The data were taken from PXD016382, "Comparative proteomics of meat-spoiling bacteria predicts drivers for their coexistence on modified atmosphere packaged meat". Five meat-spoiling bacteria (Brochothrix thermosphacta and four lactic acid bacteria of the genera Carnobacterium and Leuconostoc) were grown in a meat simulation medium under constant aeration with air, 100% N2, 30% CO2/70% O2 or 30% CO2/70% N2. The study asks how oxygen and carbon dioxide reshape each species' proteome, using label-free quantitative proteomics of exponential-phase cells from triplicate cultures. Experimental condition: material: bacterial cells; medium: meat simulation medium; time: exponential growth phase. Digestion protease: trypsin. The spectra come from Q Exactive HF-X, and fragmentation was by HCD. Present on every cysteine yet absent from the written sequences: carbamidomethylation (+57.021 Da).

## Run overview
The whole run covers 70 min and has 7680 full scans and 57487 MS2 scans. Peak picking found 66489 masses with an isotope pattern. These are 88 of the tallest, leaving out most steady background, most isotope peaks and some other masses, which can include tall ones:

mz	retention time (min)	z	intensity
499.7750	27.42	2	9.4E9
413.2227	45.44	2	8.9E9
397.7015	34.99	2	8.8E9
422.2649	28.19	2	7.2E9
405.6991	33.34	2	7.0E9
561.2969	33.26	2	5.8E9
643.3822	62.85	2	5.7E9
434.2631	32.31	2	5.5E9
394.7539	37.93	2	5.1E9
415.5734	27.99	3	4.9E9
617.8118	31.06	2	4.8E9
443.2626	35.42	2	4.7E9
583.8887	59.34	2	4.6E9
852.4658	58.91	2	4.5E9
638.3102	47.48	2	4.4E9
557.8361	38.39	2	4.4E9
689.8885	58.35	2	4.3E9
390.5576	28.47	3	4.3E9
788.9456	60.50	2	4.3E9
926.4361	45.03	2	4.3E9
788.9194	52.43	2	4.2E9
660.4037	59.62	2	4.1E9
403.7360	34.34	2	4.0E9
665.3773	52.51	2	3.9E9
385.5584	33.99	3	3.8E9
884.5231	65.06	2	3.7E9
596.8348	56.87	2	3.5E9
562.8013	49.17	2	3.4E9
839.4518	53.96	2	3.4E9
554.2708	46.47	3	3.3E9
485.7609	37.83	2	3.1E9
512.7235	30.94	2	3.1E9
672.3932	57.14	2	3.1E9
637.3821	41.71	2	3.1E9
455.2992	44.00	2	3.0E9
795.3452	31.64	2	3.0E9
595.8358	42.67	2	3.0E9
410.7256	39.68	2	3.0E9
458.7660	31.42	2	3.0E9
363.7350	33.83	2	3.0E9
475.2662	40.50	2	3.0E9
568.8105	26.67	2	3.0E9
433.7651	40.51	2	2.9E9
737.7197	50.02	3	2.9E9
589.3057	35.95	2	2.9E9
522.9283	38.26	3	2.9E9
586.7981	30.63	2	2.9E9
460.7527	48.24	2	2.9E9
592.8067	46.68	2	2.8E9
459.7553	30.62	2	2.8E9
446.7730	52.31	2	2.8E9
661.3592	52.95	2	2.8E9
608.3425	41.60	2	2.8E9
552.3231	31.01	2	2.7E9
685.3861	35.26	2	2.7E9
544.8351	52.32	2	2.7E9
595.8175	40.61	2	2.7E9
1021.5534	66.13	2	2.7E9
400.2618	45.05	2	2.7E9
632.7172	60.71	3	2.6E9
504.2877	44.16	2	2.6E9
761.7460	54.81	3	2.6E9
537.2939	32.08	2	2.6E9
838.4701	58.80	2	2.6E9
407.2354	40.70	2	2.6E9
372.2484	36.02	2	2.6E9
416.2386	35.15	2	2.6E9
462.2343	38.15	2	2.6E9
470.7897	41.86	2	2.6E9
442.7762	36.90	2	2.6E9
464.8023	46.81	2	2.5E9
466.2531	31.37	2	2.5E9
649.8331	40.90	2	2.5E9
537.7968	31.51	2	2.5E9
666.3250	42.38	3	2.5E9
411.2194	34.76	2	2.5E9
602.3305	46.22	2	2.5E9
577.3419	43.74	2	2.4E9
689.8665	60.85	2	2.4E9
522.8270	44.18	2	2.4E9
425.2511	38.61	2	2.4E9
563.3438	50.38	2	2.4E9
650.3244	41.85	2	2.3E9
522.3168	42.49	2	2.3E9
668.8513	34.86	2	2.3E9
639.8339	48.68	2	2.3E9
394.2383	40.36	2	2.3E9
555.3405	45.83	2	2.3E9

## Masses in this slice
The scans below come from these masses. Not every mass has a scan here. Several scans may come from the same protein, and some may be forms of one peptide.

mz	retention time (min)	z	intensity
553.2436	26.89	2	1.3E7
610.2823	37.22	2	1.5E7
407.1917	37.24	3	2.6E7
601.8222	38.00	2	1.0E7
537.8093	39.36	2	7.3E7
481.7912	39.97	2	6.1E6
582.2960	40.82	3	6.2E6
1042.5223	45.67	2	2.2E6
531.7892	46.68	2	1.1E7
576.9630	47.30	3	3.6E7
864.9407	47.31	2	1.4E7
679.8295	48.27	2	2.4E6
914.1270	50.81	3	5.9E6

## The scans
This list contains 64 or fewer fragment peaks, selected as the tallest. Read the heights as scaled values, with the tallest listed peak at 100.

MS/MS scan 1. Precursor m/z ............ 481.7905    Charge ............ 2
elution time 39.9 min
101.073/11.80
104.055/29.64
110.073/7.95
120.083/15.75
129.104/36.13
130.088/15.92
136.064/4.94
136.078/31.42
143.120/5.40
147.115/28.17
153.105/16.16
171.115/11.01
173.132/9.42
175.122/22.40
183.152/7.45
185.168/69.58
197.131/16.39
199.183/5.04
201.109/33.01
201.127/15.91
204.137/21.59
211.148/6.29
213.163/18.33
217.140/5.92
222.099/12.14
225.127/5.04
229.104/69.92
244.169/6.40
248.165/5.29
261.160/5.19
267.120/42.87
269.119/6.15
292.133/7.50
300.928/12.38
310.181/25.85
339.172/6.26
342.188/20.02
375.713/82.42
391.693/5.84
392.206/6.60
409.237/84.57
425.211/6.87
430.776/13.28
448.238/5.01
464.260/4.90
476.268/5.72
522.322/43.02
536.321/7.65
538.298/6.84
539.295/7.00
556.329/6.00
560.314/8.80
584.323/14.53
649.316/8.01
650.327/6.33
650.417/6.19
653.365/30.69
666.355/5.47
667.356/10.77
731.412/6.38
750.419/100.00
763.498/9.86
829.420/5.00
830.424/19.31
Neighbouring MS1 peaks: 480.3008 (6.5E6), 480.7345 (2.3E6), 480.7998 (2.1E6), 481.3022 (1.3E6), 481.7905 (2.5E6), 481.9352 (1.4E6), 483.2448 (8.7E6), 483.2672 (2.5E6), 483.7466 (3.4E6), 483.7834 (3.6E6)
Peak assignments: 175.12: y1+ +R, 409.24: y3+ +PH, 522.32: y4+ +I, 653.37: y5+ +M, 750.42: y6+ +P, 375.71: y6++, 213.16: b2+ +VI, 392.21: y3-NH3+, 185.17: a2+, 183.15: internal-IP-CO, 201.11: internal-PM-CO, 211.15: internal-IP, 229.10: internal-PM, 342.19: internal-IPM, 104.06: imm. M, 110.07: imm. H
Interpretation: VIPMIPHR
P(correct): 0.95
Source protein: Ribonuclease R (rnr, A0A1D2JW07)
Looks chimeric with: MYQLDYK [z=2] - 147.12: y1+, 310.18: y2+, 425.21: y3+, 538.30: y4+, 666.36: y5+, 829.42: y6+

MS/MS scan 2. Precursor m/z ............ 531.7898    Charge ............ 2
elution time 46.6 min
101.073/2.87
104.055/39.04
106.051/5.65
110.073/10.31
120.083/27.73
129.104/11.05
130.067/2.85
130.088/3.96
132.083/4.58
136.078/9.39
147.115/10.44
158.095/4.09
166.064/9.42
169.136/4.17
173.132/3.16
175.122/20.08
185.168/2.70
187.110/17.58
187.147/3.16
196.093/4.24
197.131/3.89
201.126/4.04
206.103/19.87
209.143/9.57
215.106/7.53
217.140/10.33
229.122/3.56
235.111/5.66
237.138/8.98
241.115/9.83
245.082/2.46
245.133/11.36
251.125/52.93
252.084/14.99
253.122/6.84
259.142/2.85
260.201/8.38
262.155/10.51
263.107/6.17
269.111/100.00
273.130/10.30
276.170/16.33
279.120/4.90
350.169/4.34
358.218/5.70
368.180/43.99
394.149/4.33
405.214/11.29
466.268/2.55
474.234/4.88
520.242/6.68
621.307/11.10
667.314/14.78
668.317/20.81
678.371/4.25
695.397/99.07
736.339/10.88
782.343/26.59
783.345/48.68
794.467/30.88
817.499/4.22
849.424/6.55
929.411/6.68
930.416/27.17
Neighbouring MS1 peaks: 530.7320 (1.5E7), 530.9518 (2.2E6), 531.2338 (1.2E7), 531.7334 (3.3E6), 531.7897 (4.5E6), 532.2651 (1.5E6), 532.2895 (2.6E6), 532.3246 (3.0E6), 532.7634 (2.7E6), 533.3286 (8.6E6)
Peak assignments: 175.12: y1+ +R, 695.40: y5+, 794.47: y6+ +V, 466.27: y7++ +H, 269.11: b2+ +MH, 368.18: b3+ +V, 158.10: y1-NH3+, 678.37: y5-NH3+, 350.17: b3-H2O+, 241.12: a2+, 169.14: internal-VP-CO, 197.13: internal-VP, 209.14: internal-HV-CO, 237.14: internal-HV, 245.13: internal-PF, 358.22: internal-PFI, 104.06: imm. M, 110.07: imm. H, 120.08: imm. F, 136.08: imm. Y
Interpretation: MHVPFIYR
P(correct): 0.95
Source protein: Ribonuclease R (rnr, A0A1D2JW07)

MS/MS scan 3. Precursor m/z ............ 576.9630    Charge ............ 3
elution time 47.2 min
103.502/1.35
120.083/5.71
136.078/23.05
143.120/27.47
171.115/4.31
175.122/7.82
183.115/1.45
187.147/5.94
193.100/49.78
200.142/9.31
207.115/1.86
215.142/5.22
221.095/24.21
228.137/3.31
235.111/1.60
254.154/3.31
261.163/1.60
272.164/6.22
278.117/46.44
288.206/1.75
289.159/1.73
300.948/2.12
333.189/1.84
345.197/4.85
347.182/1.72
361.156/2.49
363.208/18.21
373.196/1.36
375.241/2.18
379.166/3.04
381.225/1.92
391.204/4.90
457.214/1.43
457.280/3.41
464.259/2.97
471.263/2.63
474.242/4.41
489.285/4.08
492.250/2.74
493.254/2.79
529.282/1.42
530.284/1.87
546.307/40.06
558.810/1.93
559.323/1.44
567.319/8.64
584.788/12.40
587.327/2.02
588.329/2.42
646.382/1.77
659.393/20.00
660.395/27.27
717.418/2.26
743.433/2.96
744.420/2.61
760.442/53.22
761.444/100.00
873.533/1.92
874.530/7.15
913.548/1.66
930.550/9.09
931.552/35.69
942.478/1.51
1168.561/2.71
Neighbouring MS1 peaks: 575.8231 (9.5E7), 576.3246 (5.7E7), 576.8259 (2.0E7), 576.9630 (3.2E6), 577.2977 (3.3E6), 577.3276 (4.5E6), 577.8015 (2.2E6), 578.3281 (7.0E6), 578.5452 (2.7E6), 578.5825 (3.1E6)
Peak assignments: 175.12: y1+ +R, 333.19: y3+ +TG, 942.48: y8+, 1168.56: y10+ +PE, 584.79: y10++, 228.14: b2+ +NL, 391.20: b3+ +Y, 373.20: b3-H2O+, 200.14: a2+, 363.21: a3+, 136.08: imm. Y
Interpretation: NLYGLPENMNHITGR
P(correct): 0.90
Source protein: Ribonuclease R (rnr, A0A1D2JW07)
Looks chimeric with: GYGITLGNSLR [z=2] - 221.10: b2+, 278.12: b3+, 288.21: y2+, 375.24: y3+, 489.29: y4+, 492.25: b5+, 546.31: y5+, 659.39: y6+, 760.44: y7+, 873.53: y8+, 930.55: y9+

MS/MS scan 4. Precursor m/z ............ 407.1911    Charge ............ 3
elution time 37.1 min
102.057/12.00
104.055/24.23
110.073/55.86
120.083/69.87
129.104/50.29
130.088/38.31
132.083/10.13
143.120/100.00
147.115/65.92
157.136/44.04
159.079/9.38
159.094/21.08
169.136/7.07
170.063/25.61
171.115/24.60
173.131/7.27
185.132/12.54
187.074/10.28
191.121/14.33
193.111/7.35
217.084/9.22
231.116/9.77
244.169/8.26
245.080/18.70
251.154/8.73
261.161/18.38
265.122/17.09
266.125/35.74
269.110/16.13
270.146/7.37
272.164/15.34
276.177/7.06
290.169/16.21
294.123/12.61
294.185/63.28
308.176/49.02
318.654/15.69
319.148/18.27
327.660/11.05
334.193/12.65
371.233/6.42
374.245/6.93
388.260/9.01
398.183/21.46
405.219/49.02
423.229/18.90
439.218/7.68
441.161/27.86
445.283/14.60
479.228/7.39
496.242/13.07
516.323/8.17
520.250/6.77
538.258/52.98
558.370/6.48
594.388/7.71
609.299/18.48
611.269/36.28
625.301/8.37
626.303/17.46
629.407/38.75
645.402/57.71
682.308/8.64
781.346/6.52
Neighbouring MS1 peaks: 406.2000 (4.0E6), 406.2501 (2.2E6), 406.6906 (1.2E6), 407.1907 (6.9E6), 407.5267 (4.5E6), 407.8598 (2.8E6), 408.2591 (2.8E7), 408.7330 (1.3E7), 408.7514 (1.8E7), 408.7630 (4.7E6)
Peak assignments: 147.12: y1+ +K, 294.19: y2+ +F, 423.23: y3+ +E, 538.26: y4+ +D, 609.30: y5+ +A, 781.35: y7+ +GD, 171.12: b2+ +GI, 308.18: b3+ +H, 439.22: b4+ +M, 496.24: b5+ +G, 611.27: b6+ +D, 682.31: b7+ +A, 129.10: y1-H2O+, 130.09: y1-NH3+, 276.18: y2-H2O+, 405.22: y3-H2O+, 520.25: y4-H2O+, 143.12: a2+, 159.08: internal-DA-CO, 187.07: internal-DA, 217.08: internal-DE-CO, 245.08: internal-DE, 251.15: internal-IH, 269.11: internal-HM, 441.16: internal-HMGD, 102.06: imm. E, 104.06: imm. M, 110.07: imm. H, 120.08: imm. F
Interpretation: GIHMGDADEFK
P(correct): 0.99
Source protein: Ribonuclease R (rnr, A0A1D2JW07)

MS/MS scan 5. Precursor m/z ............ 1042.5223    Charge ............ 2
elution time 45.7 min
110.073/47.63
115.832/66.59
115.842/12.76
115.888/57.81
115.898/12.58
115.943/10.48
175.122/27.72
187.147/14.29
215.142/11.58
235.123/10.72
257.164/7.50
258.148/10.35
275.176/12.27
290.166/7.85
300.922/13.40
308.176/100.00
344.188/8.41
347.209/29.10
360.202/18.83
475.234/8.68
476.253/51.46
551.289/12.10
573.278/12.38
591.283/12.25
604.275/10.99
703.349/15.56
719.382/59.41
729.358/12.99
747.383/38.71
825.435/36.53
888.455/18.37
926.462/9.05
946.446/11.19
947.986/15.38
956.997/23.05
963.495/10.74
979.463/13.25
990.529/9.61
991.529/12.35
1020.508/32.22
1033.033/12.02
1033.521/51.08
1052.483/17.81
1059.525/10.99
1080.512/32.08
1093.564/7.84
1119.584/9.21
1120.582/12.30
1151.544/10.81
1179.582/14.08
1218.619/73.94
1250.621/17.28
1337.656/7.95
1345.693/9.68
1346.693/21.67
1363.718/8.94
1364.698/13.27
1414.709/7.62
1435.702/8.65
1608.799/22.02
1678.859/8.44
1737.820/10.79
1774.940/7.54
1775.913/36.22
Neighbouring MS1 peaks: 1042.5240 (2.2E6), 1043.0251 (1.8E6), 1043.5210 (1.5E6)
Peak assignments: 175.12: y1+ +R, 347.21: y3+ +AT, 476.25: y4+ +E, 591.28: y5+ +D, 747.38: y6+ +R, 926.46: y16++, 1337.66: b12+, 1608.80: b14+ +RD, 1737.82: b15+ +E, 573.28: y5-H2O+, 1059.53: y9-NH3+, 1414.71: y12-NH3+, 946.45: b17-H2O++, 1033.52: precursor-H2O++, 258.15: internal-TGV
Interpretation: MTYTGVNQILTDRDEATR
P(correct): 0.90
Source protein: Ribonuclease R (rnr, A0A1D2JW07)

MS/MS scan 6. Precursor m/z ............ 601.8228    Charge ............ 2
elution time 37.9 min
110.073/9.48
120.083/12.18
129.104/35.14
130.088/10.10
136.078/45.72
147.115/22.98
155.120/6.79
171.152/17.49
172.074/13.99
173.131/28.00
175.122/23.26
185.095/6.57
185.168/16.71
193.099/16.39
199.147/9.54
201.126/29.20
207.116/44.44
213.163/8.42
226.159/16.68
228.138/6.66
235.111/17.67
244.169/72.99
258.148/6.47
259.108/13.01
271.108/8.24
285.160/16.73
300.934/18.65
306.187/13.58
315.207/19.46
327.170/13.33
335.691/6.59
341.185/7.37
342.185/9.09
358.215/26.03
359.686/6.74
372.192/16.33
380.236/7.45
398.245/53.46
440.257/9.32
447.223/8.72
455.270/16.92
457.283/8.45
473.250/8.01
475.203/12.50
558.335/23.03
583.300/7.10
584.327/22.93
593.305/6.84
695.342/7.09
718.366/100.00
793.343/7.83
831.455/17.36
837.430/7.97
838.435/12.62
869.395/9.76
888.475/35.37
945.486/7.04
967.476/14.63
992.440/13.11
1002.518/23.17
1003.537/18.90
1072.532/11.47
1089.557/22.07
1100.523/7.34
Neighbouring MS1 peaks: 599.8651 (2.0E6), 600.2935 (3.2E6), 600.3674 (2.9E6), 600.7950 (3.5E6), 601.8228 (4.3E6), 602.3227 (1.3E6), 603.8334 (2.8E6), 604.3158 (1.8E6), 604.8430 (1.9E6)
Peak assignments: 147.12: y1+ +K, 244.17: y2+ +P, 358.22: y3+ +N, 558.34: y5+ +SL, 718.37: y6+ +C, 359.69: y6++, 831.46: y7+ +I, 888.48: y8+ +G, 1002.52: y9+ +N, 1089.56: y10+ +S, 201.13: b2+ +LS, 372.19: b4+ +NG, 129.10: y1-H2O+, 130.09: y1-NH3+, 226.16: y2-H2O+, 341.19: y3-NH3+, 1072.53: y10-NH3+, 173.13: a2+, 593.31: precursor-NH3++, 259.11: internal-SNG, 285.16: internal-NGI, 475.20: internal-CSLN
Interpretation: LSNGICSLNPK
P(correct): 0.99
Source protein: Ribonuclease R (rnr, A0A1D2JW07)

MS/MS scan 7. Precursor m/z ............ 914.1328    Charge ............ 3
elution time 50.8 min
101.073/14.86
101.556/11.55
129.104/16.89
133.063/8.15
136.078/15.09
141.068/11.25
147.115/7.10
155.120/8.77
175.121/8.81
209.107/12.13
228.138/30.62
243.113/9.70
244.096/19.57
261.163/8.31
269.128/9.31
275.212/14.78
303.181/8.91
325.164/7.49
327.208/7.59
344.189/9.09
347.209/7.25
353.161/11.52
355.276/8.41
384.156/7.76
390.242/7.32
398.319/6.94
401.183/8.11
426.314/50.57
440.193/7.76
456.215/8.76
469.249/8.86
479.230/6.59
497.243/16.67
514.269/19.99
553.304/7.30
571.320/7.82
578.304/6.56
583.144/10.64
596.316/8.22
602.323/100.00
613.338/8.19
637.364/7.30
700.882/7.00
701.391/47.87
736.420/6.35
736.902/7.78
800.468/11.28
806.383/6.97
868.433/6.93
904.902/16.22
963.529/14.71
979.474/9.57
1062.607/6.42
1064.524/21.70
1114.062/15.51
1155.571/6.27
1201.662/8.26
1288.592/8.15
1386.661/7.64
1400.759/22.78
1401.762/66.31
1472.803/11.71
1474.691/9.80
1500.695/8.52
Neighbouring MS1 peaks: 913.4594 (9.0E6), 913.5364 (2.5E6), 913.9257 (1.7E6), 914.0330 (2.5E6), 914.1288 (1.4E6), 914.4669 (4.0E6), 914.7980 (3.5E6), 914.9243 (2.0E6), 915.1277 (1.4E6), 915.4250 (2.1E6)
Peak assignments: 147.12: y1+ +K, 275.21: y2+ +K, 390.24: y3+ +D, 602.32: y5+ +PD, 701.39: y6+ +V, 800.47: y7+ +V, 963.53: y8+ +Y, 1062.61: y9+ +V, 979.47: y17++, 1064.52: y19++ +GL, 1114.06: y20++ +V, 401.18: b4+, 514.27: b5+ +L, 613.34: b6+ +V, 129.10: y1-H2O+, 141.07: b2-H2O+, 269.13: b3-H2O+, 384.16: b4-NH3+, 497.24: b5-NH3+, 596.32: b6-NH3+, 327.21: internal-NLV, 456.22: internal-PDDK, 101.07: imm. Q, 136.08: imm. Y
Interpretation: GTQNLVGLYTEDTNGDVYVVPDDKK
P(correct): 0.90
Source protein: Ribonuclease R (rnr, A0A1D2JW07)

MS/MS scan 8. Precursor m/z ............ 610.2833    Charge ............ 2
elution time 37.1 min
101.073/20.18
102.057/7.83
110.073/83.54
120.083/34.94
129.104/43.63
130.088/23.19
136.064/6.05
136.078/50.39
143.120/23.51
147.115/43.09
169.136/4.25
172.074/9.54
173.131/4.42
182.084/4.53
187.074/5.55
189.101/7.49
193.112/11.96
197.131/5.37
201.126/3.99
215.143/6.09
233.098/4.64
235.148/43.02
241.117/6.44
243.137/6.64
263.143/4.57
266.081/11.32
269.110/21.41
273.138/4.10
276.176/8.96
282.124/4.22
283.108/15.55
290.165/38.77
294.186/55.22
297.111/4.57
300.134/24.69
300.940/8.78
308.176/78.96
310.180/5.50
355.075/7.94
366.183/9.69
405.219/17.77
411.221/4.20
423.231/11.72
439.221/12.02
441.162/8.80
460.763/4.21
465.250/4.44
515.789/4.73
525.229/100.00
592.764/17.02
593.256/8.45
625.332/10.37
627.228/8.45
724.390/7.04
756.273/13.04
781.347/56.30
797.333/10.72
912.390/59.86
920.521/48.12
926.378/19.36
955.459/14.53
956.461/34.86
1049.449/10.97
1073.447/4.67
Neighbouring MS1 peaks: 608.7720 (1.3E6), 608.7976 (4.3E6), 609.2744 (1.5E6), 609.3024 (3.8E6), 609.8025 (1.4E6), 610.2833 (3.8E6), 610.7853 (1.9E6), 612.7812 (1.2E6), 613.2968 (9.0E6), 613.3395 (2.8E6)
The same neutral mass as scan 4, at another charge and at about the same time. Recurring here: that scan's b3+, b4+, y1+, y2+, y3+ and y7+.
Peak assignments: 147.12: y1+ +K, 294.19: y2+ +F, 423.23: y3+ +E, 781.35: y7+, 912.39: y8+ +M, 1049.45: y9+ +H, 525.23: y9++, 308.18: b3+ +GIH, 439.22: b4+ +M, 797.33: b8+, 926.38: b9+ +E, 1073.45: b10+ +F, 129.10: y1-H2O+, 130.09: y1-NH3+, 276.18: y2-H2O+, 405.22: y3-H2O+, 290.17: b3-H2O+, 593.26: b6-H2O+, 143.12: a2+, 411.22: a4+, 187.07: internal-DA, 241.12: internal-HM-CO, 269.11: internal-HM, 441.16: internal-HMGD, 102.06: imm. E, 110.07: imm. H, 120.08: imm. F
Interpretation: GIHMGDADEFK
P(correct): 0.99
Source protein: Ribonuclease R (rnr, A0A1D2JW07)

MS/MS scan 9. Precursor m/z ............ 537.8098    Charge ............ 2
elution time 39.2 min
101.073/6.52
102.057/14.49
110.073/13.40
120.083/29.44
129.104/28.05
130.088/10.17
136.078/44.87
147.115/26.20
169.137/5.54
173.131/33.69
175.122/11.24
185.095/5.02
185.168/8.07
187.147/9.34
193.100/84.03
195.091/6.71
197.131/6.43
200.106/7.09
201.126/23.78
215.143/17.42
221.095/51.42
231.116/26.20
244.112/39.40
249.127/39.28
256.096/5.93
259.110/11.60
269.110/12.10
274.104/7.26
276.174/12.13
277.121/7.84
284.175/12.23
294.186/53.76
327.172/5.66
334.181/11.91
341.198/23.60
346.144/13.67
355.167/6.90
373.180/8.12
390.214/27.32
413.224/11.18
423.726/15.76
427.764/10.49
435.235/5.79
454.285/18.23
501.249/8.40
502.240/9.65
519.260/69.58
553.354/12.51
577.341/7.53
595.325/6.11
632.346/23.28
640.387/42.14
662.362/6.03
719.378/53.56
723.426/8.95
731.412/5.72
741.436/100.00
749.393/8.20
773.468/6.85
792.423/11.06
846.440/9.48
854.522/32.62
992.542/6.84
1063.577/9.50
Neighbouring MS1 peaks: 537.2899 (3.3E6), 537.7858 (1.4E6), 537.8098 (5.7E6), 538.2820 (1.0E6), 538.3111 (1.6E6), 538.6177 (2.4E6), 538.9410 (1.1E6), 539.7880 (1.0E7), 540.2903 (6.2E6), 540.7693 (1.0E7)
Peak assignments: 147.12: y1+ +K, 284.18: y2+ +H, 341.20: y3+ +G, 454.29: y4+ +I, 553.35: y5+ +V, 640.39: y6+ +S, 741.44: y7+ +T, 854.52: y8+ +I, 427.76: y8++, 221.10: b2+ +GY, 334.18: b3+ +I, 435.24: b4+ +T, 129.10: y1-H2O+, 130.09: y1-NH3+, 723.43: y7-H2O+, 193.10: a2+, 110.07: imm. H, 136.08: imm. Y
Interpretation: GYITSVIGHK
P(correct): 0.99
Source protein: Ribonuclease R (rnr, A0A1D2JW07)

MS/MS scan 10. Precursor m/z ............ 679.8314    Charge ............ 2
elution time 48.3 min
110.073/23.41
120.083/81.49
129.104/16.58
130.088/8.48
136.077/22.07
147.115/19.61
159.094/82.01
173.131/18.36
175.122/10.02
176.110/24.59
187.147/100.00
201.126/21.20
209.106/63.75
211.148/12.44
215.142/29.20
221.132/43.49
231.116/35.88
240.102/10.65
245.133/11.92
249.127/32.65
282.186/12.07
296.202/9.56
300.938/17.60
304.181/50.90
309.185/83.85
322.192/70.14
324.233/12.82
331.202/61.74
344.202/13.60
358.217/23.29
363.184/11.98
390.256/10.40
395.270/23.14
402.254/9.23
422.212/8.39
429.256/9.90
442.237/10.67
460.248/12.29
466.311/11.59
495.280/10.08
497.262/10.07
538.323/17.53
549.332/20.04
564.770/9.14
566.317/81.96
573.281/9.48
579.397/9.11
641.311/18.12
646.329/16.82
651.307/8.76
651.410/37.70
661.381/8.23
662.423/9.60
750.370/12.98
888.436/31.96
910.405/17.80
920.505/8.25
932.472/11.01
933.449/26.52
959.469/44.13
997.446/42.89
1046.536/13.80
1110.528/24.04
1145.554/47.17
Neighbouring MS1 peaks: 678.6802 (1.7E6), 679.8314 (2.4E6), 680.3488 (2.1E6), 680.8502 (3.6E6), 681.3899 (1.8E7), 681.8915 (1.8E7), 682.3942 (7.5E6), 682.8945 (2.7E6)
Peak assignments: 147.12: y1+ +K, 651.31: y5+, 750.37: y6+ +V, 910.41: y7+ +C, 997.45: y8+ +S, 1110.53: y9+ +L, 249.13: b2+ +FT, 129.10: y1-H2O+, 130.09: y1-NH3+, 933.45: y8-CH4SO+, 1046.54: y9-CH4SO+, 231.12: b2-H2O+, 344.20: b3-H2O+, 221.13: a2+, 120.08: imm. F
Interpretation: FTLSCVM[+15.9949]EIDK
P(correct): 0.99
Source protein: Ribonuclease R (rnr, A0A1D2JW07)
Looks chimeric with: TLWANQWEPSK [z=2] - 215.14: b2+, 331.20: y3+, 460.25: y4+, 646.33: y5+, 888.44: y7+, 959.47: y8+, 1145.55: y9+

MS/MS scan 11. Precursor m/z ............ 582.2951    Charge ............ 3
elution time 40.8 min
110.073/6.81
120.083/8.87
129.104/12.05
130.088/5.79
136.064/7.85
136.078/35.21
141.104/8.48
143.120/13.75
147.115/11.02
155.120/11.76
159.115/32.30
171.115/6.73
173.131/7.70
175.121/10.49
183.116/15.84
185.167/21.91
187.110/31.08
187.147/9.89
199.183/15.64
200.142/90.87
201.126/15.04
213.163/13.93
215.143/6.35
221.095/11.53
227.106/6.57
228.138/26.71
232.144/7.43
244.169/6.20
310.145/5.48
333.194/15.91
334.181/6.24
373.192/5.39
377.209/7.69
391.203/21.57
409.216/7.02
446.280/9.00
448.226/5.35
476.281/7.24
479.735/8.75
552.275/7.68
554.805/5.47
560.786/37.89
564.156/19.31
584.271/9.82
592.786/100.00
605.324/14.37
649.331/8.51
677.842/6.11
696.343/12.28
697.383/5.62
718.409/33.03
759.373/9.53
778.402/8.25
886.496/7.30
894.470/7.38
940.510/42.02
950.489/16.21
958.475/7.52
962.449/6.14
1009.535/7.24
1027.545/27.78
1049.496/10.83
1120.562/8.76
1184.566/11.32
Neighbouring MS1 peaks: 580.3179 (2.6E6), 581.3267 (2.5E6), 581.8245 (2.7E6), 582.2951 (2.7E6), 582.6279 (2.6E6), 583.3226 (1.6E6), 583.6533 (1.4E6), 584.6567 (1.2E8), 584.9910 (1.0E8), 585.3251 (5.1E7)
Compared with scan 3, this peptide measures about 16.00 Da heavier. Shared peaks include that scan's b2+, b3+, y1+ and y3+. Moved by the same mass, divided by the ion's charge: that scan's y8+ to 958.48, y10+ to 1184.57, y10++ to 592.79.
Peak assignments: 175.12: y1+ +R, 232.14: y2+ +G, 333.19: y3+ +T, 446.28: y4+ +I, 697.38: y6+ +NH, 958.48: y8+ +NM[+15.9949], 479.74: y8++, 1184.57: y10+ +PE, 592.79: y10++, 649.33: y11++ +L, 677.84: y12++ +G, 759.37: y13++ +Y, 228.14: b2+ +NL, 391.20: b3+ +Y, 448.23: b4+ +G, 894.47: y8-CH4SO+, 1120.56: y10-CH4SO+, 560.79: y10-CH4SO++, 584.27: y10-NH3++, 373.19: b3-H2O+, 200.14: a2+, 334.18: internal-LYG, 110.07: imm. H, 136.08: imm. Y
Interpretation: NLYGLPENM[+15.9949]NHITGR
P(correct): 0.99
Source protein: Ribonuclease R (rnr, A0A1D2JW07)

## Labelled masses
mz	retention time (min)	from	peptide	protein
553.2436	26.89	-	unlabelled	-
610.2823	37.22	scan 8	GIHMGDADEFK	rnr
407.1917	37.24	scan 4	GIHMGDADEFK	rnr
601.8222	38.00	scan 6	LSNGICSLNPK	rnr
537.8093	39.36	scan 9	GYITSVIGHK	rnr
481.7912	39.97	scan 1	VIPMIPHR	rnr
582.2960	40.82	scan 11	NLYGLPENM[+15.9949]NHITGR	rnr
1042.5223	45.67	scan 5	MTYTGVNQILTDRDEATR	rnr
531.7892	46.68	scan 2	MHVPFIYR	rnr
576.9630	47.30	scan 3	NLYGLPENMNHITGR	rnr
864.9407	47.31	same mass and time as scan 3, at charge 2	NLYGLPENMNHITGR	rnr
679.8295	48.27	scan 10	FTLSCVM[+15.9949]EIDK	rnr
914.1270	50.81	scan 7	GTQNLVGLYTEDTNGDVYVVPDDKK	rnr

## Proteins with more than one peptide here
- Scans 1, 2, 3, 4, 5, 6, 7, 8, 9, 10 and 11: 9 peptides of Ribonuclease R (rnr, A0A1D2JW07). These scans cover residues 31-41, 62-76, 138-162, 199-208, 320-338, 342-352, 372-389 and 469-476 of its 788 residues.